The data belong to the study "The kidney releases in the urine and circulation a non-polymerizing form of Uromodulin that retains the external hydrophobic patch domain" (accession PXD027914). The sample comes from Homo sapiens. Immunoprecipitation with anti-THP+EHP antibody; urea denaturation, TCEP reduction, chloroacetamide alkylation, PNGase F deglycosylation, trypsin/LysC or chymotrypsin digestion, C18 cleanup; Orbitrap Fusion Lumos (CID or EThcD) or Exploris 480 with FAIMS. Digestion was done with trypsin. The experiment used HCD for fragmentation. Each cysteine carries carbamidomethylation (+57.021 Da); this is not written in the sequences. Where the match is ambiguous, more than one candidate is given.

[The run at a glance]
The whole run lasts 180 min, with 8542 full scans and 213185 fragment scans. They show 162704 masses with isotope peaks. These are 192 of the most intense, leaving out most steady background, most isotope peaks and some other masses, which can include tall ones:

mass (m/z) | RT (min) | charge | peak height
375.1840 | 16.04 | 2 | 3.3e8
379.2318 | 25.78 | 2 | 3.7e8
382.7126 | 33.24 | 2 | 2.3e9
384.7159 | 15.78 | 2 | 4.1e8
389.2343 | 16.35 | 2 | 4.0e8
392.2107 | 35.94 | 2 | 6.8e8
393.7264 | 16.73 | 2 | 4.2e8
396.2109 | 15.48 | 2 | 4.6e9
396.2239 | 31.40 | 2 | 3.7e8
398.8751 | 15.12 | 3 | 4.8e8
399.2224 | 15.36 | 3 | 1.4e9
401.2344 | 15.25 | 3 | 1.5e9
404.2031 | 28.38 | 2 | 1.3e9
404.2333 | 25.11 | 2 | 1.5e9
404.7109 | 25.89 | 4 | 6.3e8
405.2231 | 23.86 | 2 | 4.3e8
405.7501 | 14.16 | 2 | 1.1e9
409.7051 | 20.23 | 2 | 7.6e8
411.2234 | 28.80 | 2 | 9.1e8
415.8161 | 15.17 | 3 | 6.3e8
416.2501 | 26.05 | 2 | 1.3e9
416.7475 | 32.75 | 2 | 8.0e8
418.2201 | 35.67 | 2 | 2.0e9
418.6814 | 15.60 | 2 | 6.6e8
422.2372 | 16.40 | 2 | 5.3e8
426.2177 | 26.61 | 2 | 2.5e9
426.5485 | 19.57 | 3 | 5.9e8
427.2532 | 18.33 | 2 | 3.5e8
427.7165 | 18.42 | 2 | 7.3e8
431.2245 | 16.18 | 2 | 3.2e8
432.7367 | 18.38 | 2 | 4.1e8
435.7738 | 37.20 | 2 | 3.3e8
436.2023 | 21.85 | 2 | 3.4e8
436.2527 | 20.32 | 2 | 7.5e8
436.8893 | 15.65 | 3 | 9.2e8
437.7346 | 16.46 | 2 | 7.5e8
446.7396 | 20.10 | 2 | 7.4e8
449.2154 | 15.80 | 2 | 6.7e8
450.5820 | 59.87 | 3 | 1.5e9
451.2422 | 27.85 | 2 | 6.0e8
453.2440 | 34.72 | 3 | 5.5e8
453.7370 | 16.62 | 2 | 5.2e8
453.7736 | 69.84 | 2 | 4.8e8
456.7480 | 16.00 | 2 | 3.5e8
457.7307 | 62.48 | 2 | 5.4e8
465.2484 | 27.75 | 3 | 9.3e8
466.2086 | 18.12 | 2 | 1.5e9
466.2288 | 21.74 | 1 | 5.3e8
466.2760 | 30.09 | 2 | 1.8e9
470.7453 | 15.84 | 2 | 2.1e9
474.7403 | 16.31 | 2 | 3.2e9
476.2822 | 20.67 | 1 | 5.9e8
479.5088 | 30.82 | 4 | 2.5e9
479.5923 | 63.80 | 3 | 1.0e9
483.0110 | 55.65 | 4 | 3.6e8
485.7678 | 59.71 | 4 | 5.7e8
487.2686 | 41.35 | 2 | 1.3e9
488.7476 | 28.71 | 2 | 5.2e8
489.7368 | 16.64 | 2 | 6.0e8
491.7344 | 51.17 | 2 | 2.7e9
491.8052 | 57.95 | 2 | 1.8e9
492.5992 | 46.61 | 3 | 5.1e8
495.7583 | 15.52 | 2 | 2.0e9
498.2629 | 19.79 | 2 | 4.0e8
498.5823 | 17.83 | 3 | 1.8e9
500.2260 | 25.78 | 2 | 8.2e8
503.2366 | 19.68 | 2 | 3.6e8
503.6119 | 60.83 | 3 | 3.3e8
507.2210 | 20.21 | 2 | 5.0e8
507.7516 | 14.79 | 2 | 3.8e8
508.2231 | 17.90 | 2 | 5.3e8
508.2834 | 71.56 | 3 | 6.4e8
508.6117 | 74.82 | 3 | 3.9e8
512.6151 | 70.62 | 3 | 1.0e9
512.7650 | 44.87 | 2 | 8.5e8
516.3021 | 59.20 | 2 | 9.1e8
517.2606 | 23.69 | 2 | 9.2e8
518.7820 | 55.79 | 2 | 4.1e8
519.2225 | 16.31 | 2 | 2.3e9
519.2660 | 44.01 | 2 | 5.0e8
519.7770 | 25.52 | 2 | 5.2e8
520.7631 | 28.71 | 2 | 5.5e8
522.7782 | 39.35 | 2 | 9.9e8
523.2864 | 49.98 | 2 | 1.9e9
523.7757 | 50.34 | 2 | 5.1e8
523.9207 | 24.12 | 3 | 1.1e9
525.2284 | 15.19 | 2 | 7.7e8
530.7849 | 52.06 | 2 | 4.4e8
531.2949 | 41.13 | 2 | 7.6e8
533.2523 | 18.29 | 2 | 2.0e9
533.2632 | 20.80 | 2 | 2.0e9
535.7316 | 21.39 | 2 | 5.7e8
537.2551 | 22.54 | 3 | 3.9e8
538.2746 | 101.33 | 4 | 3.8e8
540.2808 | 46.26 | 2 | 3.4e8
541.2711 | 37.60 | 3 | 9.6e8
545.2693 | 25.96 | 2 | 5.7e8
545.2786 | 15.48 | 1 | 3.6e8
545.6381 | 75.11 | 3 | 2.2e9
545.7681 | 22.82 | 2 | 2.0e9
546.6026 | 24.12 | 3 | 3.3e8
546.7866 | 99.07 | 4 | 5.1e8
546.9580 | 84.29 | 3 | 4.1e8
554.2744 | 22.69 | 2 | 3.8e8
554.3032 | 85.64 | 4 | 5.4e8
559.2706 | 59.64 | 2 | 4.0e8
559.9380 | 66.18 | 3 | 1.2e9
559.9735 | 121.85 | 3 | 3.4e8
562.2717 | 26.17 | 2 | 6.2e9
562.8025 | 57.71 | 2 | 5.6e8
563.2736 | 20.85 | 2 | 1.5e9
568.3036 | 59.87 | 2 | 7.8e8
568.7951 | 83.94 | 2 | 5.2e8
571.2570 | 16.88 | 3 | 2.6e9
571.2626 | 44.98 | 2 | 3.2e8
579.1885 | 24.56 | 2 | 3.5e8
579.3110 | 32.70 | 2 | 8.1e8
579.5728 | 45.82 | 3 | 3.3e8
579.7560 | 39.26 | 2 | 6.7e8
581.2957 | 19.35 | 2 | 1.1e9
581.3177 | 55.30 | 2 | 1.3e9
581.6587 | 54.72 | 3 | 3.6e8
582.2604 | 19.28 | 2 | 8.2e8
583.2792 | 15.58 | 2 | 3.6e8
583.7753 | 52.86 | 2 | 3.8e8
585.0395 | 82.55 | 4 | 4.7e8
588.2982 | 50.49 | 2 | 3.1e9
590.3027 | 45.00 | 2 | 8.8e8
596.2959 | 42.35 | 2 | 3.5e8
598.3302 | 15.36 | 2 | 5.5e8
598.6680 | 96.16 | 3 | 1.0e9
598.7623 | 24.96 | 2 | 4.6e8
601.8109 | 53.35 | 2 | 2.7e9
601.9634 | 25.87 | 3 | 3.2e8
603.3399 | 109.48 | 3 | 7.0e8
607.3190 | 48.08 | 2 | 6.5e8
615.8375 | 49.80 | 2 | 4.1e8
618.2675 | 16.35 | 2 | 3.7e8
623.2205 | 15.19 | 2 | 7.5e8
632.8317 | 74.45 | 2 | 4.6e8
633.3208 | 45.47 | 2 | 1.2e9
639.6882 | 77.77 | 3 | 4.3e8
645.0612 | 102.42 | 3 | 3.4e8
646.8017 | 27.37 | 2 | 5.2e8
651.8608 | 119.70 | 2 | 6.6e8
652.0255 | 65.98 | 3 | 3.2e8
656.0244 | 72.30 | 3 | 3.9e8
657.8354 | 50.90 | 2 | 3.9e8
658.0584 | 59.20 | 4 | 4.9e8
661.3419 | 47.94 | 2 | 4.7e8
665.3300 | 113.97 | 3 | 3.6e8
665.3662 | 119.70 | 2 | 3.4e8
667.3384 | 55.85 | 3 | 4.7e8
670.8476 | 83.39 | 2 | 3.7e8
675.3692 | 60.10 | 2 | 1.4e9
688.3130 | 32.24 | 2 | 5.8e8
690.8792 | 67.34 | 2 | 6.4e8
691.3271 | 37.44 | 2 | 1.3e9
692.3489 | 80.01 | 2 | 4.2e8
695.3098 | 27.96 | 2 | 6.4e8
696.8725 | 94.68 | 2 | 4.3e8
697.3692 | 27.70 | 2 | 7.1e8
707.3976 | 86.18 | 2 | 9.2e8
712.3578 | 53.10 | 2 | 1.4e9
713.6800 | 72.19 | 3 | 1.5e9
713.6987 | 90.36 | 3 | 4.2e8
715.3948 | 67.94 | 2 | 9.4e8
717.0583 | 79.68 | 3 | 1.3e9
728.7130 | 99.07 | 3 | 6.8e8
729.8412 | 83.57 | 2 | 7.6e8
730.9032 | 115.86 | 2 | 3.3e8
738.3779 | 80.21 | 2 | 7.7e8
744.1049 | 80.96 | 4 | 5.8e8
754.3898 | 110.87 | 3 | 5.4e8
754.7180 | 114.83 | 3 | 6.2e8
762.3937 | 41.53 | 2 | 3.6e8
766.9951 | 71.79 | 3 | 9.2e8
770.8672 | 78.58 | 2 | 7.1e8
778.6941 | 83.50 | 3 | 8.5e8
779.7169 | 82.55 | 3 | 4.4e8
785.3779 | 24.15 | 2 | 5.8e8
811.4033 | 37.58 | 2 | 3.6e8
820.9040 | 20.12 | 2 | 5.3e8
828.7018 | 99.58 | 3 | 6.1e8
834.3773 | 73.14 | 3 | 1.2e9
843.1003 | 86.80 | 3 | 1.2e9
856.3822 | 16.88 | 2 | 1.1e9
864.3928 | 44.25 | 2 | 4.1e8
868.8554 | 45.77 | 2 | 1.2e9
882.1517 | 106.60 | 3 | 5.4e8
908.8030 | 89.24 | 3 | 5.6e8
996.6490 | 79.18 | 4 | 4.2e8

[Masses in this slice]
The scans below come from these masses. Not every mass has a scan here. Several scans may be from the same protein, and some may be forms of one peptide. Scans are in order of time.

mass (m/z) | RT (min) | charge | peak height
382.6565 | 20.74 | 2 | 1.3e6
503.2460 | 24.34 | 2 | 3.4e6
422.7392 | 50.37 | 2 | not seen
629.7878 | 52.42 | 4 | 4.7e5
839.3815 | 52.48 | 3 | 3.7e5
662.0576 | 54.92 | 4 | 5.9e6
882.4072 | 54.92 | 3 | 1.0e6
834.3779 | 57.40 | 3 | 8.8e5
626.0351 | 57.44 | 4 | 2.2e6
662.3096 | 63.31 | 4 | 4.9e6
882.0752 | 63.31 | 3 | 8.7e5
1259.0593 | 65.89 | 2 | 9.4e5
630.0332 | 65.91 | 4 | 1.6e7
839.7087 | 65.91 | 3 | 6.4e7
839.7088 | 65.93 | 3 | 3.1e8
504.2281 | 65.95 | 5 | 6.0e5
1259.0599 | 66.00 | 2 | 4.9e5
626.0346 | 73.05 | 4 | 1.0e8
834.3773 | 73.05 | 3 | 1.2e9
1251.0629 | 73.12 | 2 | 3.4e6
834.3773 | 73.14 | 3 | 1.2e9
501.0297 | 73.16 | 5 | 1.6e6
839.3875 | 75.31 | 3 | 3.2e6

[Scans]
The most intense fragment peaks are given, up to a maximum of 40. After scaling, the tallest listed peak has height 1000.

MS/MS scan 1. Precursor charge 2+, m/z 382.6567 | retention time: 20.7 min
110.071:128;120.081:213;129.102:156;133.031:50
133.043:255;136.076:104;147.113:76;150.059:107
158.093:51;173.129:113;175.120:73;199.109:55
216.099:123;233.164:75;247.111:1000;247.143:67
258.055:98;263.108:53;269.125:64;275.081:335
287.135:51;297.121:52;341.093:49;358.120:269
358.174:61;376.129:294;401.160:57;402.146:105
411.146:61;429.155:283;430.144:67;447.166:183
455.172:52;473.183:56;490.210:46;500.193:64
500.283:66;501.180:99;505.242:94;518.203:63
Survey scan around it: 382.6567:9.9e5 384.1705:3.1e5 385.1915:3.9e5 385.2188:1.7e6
Fragment ions: 150.059 y1 +M; 247.111 y2 +P; 275.081 b2 +CN; 376.129 b3 +T; 447.166 b4 +A; 518.203 b5 +A; 258.055 b2-NH3; 358.120 b3-H2O; 429.155 b4-H2O; 430.144 b4-NH3; 500.193 b5-H2O; 501.180 b5-NH3; 133.043 a1; 490.210 a5; 216.099 int(NT); 269.125 int(NTA-H2O); 287.135 int(NTA); 358.174 int(NTAA)
Peptide call: CNTAAPM
Estimated confidence: fairly high
Source protein: Uromodulin (UMOD, P07911)

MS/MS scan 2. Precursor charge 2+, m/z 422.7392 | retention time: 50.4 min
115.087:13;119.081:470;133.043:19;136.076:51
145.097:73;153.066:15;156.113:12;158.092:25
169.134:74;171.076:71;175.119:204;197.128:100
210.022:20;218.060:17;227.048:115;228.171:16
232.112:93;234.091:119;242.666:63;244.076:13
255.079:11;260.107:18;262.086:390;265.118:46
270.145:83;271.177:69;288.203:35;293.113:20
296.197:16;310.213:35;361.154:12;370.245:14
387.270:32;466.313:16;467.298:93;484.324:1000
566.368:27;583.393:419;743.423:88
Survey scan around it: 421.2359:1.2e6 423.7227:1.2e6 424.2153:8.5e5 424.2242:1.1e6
Fragment ions: 175.119 y1 +R; 288.203 y2 +L; 387.270 y3 +V; 484.324 y4 +P; 242.666 y4 2+; 583.393 y5 +V; 743.423 y6 +C; 262.086 b2 +TC; 361.154 b3 +V; 158.092 y1-NH3; 271.177 y2-NH3; 370.245 y3-NH3; 466.313 y4-H2O; 467.298 y4-NH3; 566.368 y5-NH3; 244.076 b2-H2O; 234.091 a2; 169.134 int(VP-CO); 197.128 int(VP); 232.112 int(CV-CO); 260.107 int(CV); 296.197 int(VPV); 310.213 int(PVL); 133.043 imm C(cam)
Peptide call: TCVPVLR
Estimated confidence: high
Source protein: Uromodulin (UMOD, P07911)

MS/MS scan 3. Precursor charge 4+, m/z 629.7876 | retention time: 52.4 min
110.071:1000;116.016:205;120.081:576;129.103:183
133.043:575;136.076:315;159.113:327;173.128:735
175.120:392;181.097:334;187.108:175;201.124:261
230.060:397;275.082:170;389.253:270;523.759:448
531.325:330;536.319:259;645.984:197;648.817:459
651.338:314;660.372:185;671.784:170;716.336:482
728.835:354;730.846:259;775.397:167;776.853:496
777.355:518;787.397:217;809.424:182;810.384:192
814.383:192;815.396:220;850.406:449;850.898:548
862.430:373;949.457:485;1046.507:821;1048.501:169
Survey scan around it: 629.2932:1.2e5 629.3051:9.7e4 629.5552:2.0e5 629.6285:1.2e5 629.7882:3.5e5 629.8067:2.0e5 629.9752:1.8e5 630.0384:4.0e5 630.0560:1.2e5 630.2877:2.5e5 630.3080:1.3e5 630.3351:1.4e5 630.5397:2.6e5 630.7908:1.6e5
Fragment ions: 175.120 y1 +R; 531.325 y5; 660.372 y6 +E; 775.397 y7 +D; 862.430 y8 +S; 949.457 y9 +S; 1046.507 y10 +P; 523.759 y10 2+; 275.082 b2 +CN; 133.043 a1; 110.071 imm H
Peptide call: CNTAAPM[Oxidation]WLNGTHPSSDEGIVSR
Estimated confidence: fairly high
Source protein: Uromodulin (UMOD, P07911)

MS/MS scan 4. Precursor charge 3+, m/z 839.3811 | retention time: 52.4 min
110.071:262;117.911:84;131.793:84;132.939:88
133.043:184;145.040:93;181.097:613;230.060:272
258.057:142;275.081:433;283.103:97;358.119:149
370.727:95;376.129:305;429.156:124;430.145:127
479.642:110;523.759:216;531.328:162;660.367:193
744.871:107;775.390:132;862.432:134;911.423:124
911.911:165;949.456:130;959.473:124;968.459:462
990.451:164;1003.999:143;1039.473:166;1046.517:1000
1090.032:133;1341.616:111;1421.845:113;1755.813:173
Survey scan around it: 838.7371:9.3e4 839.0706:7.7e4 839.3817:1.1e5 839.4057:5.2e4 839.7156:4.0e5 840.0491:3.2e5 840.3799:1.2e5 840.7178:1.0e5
The same neutral mass as scan 3, in a different charge state and at about the same time. Shared peaks include scan 3's b2, y5, y6, y7, y8, y9, y10 and y10 2+.
Fragment ions: 531.328 y5; 660.367 y6 +E; 775.390 y7 +D; 862.432 y8 +S; 949.456 y9 +S; 1046.517 y10 +P; 523.759 y10 2+; 1341.616 y13 +GTH; 275.081 b2 +CN; 376.129 b3 +T; 258.057 b2-NH3; 358.119 b3-H2O; 429.156 b4-H2O; 430.145 b4-NH3; 133.043 a1; 110.071 imm H
Peptide call: CNTAAPM[Oxidation]WLNGTHPSSDEGIVSR
Estimated confidence: fairly high
Source protein: Uromodulin (UMOD, P07911)

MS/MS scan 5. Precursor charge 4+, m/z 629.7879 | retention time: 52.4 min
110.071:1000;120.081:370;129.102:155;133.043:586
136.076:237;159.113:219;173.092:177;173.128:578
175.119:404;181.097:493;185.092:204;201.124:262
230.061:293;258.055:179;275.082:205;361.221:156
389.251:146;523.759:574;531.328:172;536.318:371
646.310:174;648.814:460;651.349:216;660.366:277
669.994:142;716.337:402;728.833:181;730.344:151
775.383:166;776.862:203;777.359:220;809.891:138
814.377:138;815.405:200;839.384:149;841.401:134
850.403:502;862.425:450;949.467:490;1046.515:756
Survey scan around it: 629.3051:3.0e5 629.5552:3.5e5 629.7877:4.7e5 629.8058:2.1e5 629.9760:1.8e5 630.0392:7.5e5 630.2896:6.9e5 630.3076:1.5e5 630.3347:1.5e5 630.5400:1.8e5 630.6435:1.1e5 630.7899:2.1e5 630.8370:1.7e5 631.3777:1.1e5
The same neutral mass as scan 4, at another charge and at about the same time. The peaks in common include scan 4's b2, y5, y6, y7, y8, y9, y10 and y10 2+.
Fragment ions: 175.119 y1 +R; 361.221 y3 +VS; 531.328 y5 +GI; 660.366 y6 +E; 775.383 y7 +D; 862.425 y8 +S; 949.467 y9 +S; 1046.515 y10 +P; 523.759 y10 2+; 275.082 b2 +CN; 258.055 b2-NH3; 133.043 a1; 839.384 p 3+; 173.092 int(TA); 185.092 int(PS); 110.071 imm H
Peptide call: CNTAAPM[Oxidation]WLNGTHPSSDEGIVSR
Estimated confidence: fairly high
Source protein: Uromodulin (UMOD, P07911)

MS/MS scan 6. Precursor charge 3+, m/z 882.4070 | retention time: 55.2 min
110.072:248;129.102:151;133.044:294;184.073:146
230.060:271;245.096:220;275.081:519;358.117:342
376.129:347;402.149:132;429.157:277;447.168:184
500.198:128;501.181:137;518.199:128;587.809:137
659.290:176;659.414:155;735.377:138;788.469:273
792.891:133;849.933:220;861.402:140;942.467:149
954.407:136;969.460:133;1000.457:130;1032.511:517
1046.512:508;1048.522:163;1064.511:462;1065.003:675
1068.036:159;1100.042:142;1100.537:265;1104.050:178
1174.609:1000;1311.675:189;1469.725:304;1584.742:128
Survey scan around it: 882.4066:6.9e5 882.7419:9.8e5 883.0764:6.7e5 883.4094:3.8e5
Against scan 1, this peptide measures about 1880.90 Da heavier. Shared peaks include scan 1's b2, b3, b4 and b5.
Fragment ions: 659.414 y6; 788.469 y7 +E; 1174.609 y11; 587.809 y11 2+; 1311.675 y12 +H; 1469.725 y14 +GT; 735.377 y14 2+; 1584.742 y15 +N[Deamidated]; 792.891 y15 2+; 942.467 y17 2+ +WL; 1064.511 y19 2+ +PM[Oxidation]; 1100.042 y20 2+ +A; 275.081 b2 +CN; 376.129 b3 +T; 447.168 b4 +A; 518.199 b5 +A; 129.102 y1-H2O; 1032.511 y19-CH4SO 2+; 1068.036 y20-CH4SO 2+; 358.117 b3-H2O; 429.157 b4-H2O; 500.198 b5-H2O; 501.181 b5-NH3; 133.044 a1; 245.096 int(PM[Oxidation]); 659.290 int(PM[Oxidation]WLN[Deamidated]); 110.072 imm H; 1065.003 y19 2+ isotope; 1100.537 y20 2+ isotope
Peptide call: CNTAAPM[Oxidation]WLN[Deamidated]GTHPSSDEGIVSRK
Estimated confidence: medium
Alternative assignments: CNTAAP[Oxidation]MWLN[Deamidated]GTHPSSDEGIVSRK (very low)
Source protein: Uromodulin (UMOD, P07911)

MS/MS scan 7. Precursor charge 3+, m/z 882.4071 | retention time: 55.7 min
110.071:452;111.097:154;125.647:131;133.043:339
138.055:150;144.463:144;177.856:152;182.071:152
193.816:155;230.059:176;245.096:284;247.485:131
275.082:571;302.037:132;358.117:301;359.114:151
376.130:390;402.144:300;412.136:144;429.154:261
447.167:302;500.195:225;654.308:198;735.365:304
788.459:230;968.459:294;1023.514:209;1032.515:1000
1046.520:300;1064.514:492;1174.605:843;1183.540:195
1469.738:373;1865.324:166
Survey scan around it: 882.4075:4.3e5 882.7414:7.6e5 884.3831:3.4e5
Relative to scan 1, this peptide measures about 1880.90 Da heavier. The peaks in common include that scan's b2, b3 and b4.
Fragment ions: 788.459 y7; 1174.605 y11; 1469.738 y14 +GTH; 1064.514 y19 2+; 275.082 b2 +CN; 376.130 b3 +T; 447.167 b4 +A; 1032.515 y19-CH4SO 2+; 358.117 b3-H2O; 429.154 b4-H2O; 500.195 b5-H2O; 133.043 a1; 245.096 int(PM[Oxidation]); 110.071 imm H
Peptide call: CNTAAPM[Oxidation]WLN[Deamidated]GTHPSSDEGIVSRK
Estimated confidence: fairly high
Source protein: Uromodulin (UMOD, P07911)

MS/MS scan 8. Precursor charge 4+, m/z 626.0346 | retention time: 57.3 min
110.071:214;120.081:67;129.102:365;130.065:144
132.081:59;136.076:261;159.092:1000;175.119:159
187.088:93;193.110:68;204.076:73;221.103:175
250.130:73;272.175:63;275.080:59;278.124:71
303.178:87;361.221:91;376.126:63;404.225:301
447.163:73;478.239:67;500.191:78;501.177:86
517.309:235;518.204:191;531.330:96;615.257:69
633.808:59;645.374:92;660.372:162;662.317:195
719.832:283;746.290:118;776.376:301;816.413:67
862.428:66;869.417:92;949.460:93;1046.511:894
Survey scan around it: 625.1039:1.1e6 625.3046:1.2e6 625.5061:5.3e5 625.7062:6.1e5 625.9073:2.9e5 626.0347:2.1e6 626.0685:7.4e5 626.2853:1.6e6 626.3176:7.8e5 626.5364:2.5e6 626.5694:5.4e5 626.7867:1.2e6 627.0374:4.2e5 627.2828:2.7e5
Compared with scan 3, this peptide measures about 15.01 Da lighter. The peaks in common include that scan's b2, y1, y5, y6, y8, y9 and y10.
Fragment ions: 175.119 y1 +R; 361.221 y3 +VS; 531.330 y5 +GI; 660.372 y6 +E; 862.428 y8 +SD; 949.460 y9 +S; 1046.511 y10 +P; 275.080 b2 +CN; 376.126 b3 +T; 447.163 b4 +A; 518.204 b5 +A; 615.257 b6 +P; 746.290 b7 +M; 633.808 y12-H2O 2+; 662.317 y13-H2O 2+; 719.832 y14-H2O 2+; 776.376 y15-H2O 2+; 869.417 y16-H2O 2+; 500.191 b5-H2O; 501.177 b5-NH3; 110.071 imm H; 159.092 imm W
Peptide call: CNTAAPMWLN[Deamidated]GTHPSSDEGIVSR
Estimated confidence: fairly high
Source protein: Uromodulin (UMOD, P07911)

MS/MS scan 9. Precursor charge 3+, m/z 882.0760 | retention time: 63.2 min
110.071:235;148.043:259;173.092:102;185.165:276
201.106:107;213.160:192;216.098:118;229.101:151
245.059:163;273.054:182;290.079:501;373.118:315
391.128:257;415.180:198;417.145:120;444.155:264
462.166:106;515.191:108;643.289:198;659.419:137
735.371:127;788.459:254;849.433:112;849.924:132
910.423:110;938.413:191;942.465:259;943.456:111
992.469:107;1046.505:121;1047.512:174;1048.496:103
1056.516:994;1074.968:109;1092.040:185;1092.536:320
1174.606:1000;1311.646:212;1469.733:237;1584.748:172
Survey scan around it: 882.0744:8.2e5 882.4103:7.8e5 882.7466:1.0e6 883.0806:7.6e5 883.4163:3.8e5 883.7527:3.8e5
Against scan 7, this peptide measures about 0.99 Da lighter. Shared peaks include scan 7's y7, y11 and y14.
Fragment ions: 659.419 y6; 788.459 y7 +E; 1174.606 y11; 1469.733 y14 +GTH; 735.371 y14 2+; 415.180 int(DEGI); 110.071 imm H
Peptide call: CNTAAPM[Oxidation]WLNGTHPSSDEGIVSRK
Estimated confidence: low
Source protein: Uromodulin (UMOD, P07911), if the peptide is right

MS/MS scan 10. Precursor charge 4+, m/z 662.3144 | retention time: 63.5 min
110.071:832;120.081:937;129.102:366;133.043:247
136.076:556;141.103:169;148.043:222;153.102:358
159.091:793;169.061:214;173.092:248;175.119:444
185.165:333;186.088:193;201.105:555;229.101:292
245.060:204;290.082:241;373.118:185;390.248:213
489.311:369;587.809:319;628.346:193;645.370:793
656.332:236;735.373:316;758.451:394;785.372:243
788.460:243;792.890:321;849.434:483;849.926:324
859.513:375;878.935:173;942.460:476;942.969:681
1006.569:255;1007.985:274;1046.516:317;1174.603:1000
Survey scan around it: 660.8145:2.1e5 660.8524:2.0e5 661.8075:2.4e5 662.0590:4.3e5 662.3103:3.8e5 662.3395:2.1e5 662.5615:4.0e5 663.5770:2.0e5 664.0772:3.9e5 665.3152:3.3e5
Fragment ions: 390.248 y3 +SRK; 489.311 y4 +V; 788.460 y7 +EGI; 1174.603 y11; 587.809 y11 2+; 656.332 y12 2+ +H; 735.373 y14 2+ +GT; 792.890 y15 2+ +N[Deamidated]; 849.434 y16 2+ +L; 942.460 y17 2+ +W; 129.102 y1-H2O; 133.043 a1; 110.071 imm H; 159.091 imm W; 942.969 y17 2+ isotope
Peptide call: CNTAAPM[Oxidation]WLN[Deamidated]GTHPSSDEGIVSRK with an M+1 precursor
Estimated confidence: medium
Alternative assignments: CNTAAPM[Oxidation]WLNGTHPSSDEGIVSRK with an M+2 precursor (very low)
Source protein: Uromodulin (UMOD, P07911)

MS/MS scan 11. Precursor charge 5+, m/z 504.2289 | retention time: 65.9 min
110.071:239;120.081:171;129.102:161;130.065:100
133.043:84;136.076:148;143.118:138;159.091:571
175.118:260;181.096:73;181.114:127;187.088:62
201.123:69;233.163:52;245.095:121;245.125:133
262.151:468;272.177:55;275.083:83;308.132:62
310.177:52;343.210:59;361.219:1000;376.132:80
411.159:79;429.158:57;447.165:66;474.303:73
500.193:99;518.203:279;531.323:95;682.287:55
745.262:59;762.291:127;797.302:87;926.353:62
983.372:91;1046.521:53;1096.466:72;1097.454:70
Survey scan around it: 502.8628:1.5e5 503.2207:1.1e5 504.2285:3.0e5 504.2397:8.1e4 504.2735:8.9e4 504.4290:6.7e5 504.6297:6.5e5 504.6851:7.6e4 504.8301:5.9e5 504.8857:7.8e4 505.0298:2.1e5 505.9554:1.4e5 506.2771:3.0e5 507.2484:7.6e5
Against scan 5, the neutral mass is about 0.99 Da heavier. Shared peaks include that scan's b2, y1, y3, y5 and y10.
Fragment ions: 175.118 y1 +R; 262.151 y2 +S; 361.219 y3 +V; 181.114 y3 2+; 474.303 y4 +I; 531.323 y5 +G; 1046.521 y10; 275.083 b2 +CN; 376.132 b3 +T; 447.165 b4 +A; 518.203 b5 +A; 762.291 b7 +PM[Oxidation]; 245.125 y2-NH3; 343.210 y3-H2O; 429.158 b4-H2O; 500.193 b5-H2O; 745.262 b7-NH3; 133.043 a1; 245.095 int(PM[Oxidation]); 110.071 imm H; 159.091 imm W
Peptide call: CNTAAPM[Oxidation]WLN[Deamidated]GTHPSSDEGIVSR
Estimated confidence: fairly high
Source protein: Uromodulin (UMOD, P07911)

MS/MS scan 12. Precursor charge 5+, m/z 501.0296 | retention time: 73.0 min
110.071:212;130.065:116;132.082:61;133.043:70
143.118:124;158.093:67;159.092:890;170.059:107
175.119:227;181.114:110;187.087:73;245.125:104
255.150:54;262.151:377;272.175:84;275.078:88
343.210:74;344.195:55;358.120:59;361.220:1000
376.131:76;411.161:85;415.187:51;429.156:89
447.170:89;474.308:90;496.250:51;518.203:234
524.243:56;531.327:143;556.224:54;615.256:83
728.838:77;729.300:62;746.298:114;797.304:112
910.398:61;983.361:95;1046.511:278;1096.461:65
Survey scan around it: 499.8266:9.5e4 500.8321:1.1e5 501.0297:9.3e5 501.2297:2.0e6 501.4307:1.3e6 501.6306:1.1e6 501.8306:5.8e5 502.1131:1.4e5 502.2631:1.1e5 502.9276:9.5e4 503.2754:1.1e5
The same neutral mass as scan 8, at another charge, but 16 min later. Shared peaks include scan 8's b4, b5, b6, b7, y1, y3, y5 and y10.
Fragment ions: 175.119 y1 +R; 262.151 y2 +S; 361.220 y3 +V; 181.114 y3 2+; 474.308 y4 +I; 531.327 y5 +G; 1046.511 y10; 728.838 y14 2+; 275.078 b2 +CN; 376.131 b3 +T; 447.170 b4 +A; 518.203 b5 +A; 615.256 b6 +P; 746.298 b7 +M; 158.093 y1-NH3; 245.125 y2-NH3; 343.210 y3-H2O; 344.195 y3-NH3; 358.120 b3-H2O; 429.156 b4-H2O; 133.043 a1; 411.161 int(N[Deamidated]GTH); 110.071 imm H; 159.092 imm W
Peptide call: CNTAAPMWLN[Deamidated]GTHPSSDEGIVSR
Estimated confidence: fairly high
Source protein: Uromodulin (UMOD, P07911)

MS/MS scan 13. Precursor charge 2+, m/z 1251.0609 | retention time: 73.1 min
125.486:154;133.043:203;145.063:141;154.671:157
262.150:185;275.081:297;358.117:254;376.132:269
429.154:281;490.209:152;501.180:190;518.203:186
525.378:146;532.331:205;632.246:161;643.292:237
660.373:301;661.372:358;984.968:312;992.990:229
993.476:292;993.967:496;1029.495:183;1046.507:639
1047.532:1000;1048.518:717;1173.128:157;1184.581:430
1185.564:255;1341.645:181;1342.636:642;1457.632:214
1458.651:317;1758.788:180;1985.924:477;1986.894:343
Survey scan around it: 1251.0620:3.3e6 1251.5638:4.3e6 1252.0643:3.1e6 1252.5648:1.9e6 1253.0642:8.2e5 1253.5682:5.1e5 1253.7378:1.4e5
Same neutral mass as scan 8, in a different charge state, but 16 min later. Shared peaks include scan 8's b2, b3, b5, y6 and y10.
Fragment ions: 262.150 y2 +SR; 660.373 y6; 1046.507 y10; 1341.645 y13 +GTH; 275.081 b2 +CN; 376.132 b3 +T; 518.203 b5 +AA; 1029.495 y10-NH3; 358.117 b3-H2O; 429.154 b4-H2O; 501.180 b5-NH3; 133.043 a1; 490.209 a5; 643.292 int(PMWLN[Deamidated])
Peptide call: CNTAAPMWLN[Deamidated]GTHPSSDEGIVSR
Estimated confidence: fairly high
Source protein: Uromodulin (UMOD, P07911)

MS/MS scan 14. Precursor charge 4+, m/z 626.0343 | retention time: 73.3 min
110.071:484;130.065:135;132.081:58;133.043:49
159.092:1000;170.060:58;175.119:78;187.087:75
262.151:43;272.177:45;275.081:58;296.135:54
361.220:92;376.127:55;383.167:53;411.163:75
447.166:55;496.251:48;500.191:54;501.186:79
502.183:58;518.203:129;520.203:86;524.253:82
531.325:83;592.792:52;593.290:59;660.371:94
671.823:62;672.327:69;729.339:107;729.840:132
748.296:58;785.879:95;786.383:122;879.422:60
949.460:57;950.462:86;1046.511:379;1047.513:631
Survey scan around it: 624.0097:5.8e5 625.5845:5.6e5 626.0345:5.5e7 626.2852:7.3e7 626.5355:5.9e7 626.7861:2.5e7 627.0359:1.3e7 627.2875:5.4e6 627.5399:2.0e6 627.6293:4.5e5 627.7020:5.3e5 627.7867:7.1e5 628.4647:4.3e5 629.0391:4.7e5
The same neutral mass as scan 13, at another charge and at about the same time. Shared peaks include scan 13's b2, b3, b5, y2, y6 and y10.
Fragment ions: 175.119 y1 +R; 262.151 y2 +S; 361.220 y3 +V; 531.325 y5 +GI; 660.371 y6 +E; 949.460 y9 +SSD; 1046.511 y10 +P; 275.081 b2 +CN; 376.127 b3 +T; 447.166 b4 +A; 518.203 b5 +A; 500.191 b5-H2O; 133.043 a1; 296.135 int(GTH); 411.163 int(N[Deamidated]GTH); 110.071 imm H; 159.092 imm W
Peptide call: CNTAAPMWLN[Deamidated]GTHPSSDEGIVSR
Estimated confidence: fairly high
Source protein: Uromodulin (UMOD, P07911)

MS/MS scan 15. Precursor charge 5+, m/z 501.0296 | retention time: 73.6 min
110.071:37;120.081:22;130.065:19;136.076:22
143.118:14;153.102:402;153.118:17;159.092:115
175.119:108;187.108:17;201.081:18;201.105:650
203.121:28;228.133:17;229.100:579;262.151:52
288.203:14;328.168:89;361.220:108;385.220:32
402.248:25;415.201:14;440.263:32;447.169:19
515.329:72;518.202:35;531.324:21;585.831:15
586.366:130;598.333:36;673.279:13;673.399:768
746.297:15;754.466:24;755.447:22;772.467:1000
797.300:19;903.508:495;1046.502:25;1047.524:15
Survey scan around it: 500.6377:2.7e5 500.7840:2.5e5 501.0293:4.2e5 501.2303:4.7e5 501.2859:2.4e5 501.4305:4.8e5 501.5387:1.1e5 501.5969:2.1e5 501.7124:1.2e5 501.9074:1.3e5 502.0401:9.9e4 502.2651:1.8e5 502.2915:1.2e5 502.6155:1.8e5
Same precursor as scan 12. The peaks in common include that scan's b4, b5, b7, y1, y2, y3, y5 and y10.
Fragment ions: 175.119 y1 +R; 262.151 y2 +S; 361.220 y3 +V; 531.324 y5 +GI; 1046.502 y10; 447.169 b4; 518.202 b5 +A; 746.297 b7 +PM; 110.071 imm H; 159.092 imm W
Peptide call: CNTAAPMWLN[Deamidated]GTHPSSDEGIVSR
Estimated confidence: fairly high
Source protein: Uromodulin (UMOD, P07911)

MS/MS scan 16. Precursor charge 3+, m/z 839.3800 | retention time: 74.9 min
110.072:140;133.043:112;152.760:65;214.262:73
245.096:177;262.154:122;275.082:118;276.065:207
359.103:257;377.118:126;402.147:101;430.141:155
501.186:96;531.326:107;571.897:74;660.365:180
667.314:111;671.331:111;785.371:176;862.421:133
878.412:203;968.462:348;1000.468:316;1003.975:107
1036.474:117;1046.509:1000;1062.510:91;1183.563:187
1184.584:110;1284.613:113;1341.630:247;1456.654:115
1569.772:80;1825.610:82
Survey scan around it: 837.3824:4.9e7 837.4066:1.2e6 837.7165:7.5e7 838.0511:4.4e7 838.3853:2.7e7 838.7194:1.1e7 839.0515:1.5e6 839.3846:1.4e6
Same neutral mass as scan 3, at another charge, but 23 min later. Shared peaks include scan 3's b2, y5, y6, y8 and y10.
Fragment ions: 262.154 y2 +SR; 531.326 y5 +GIV; 660.365 y6 +E; 862.421 y8 +SD; 1046.509 y10 +PS; 1183.563 y11 +H; 1284.613 y12 +T; 1341.630 y13 +G; 671.331 y13 2+; 275.082 b2 +CN; 1062.510 y20-NH3 2+; 359.103 b3-NH3; 430.141 b4-NH3; 501.186 b5-NH3; 133.043 a1; 245.096 int(PM[Oxidation]); 110.072 imm H
Peptide call: CNTAAPM[Oxidation]WLNGTHPSSDEGIVSR
Estimated confidence: fairly high
Source protein: Uromodulin (UMOD, P07911)

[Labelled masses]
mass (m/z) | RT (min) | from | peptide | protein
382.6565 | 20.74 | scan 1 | CNTAAPM | UMOD
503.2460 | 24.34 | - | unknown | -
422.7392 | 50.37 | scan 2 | TCVPVLR | UMOD
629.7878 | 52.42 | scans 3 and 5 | CNTAAPM[Oxidation]WLNGTHPSSDEGIVSR | UMOD
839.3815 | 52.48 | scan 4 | CNTAAPM[Oxidation]WLNGTHPSSDEGIVSR | UMOD
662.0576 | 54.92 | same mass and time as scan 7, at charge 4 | CNTAAPM[Oxidation]WLN[Deamidated]GTHPSSDEGIVSRK | UMOD
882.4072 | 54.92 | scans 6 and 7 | CNTAAPM[Oxidation]WLN[Deamidated]GTHPSSDEGIVSRK | UMOD
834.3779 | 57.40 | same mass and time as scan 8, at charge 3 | CNTAAPMWLN[Deamidated]GTHPSSDEGIVSR | UMOD
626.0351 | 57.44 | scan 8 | CNTAAPMWLN[Deamidated]GTHPSSDEGIVSR | UMOD
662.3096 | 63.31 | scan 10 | CNTAAPM[Oxidation]WLN[Deamidated]GTHPSSDEGIVSRK with an M+1 precursor (uncertain) | UMOD
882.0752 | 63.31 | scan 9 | CNTAAPM[Oxidation]WLNGTHPSSDEGIVSRK (uncertain) | UMOD, if the peptide is right
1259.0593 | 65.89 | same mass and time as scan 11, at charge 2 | CNTAAPM[Oxidation]WLN[Deamidated]GTHPSSDEGIVSR | UMOD
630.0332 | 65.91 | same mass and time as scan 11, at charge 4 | CNTAAPM[Oxidation]WLN[Deamidated]GTHPSSDEGIVSR | UMOD
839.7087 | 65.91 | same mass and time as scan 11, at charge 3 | CNTAAPM[Oxidation]WLN[Deamidated]GTHPSSDEGIVSR | UMOD
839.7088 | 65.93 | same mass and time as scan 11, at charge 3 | CNTAAPM[Oxidation]WLN[Deamidated]GTHPSSDEGIVSR | UMOD
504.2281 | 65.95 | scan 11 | CNTAAPM[Oxidation]WLN[Deamidated]GTHPSSDEGIVSR | UMOD
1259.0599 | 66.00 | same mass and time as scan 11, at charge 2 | CNTAAPM[Oxidation]WLN[Deamidated]GTHPSSDEGIVSR | UMOD
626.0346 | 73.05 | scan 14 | CNTAAPMWLN[Deamidated]GTHPSSDEGIVSR | UMOD
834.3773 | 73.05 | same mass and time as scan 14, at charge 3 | CNTAAPMWLN[Deamidated]GTHPSSDEGIVSR | UMOD
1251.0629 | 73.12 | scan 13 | CNTAAPMWLN[Deamidated]GTHPSSDEGIVSR | UMOD
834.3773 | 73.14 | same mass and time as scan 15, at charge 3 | CNTAAPMWLN[Deamidated]GTHPSSDEGIVSR | UMOD
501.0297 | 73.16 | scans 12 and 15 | CNTAAPMWLN[Deamidated]GTHPSSDEGIVSR | UMOD
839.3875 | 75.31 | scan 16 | CNTAAPM[Oxidation]WLNGTHPSSDEGIVSR | UMOD

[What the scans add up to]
- Scans 1, 2, 3, 4, 5, 6, 7, 8, 10, 11, 12, 13, 14, 15 and 16: 4 peptides of Uromodulin (UMOD, P07911). These scans cover residues 216-246 of its 640 residues. Scan 9 may belong here too.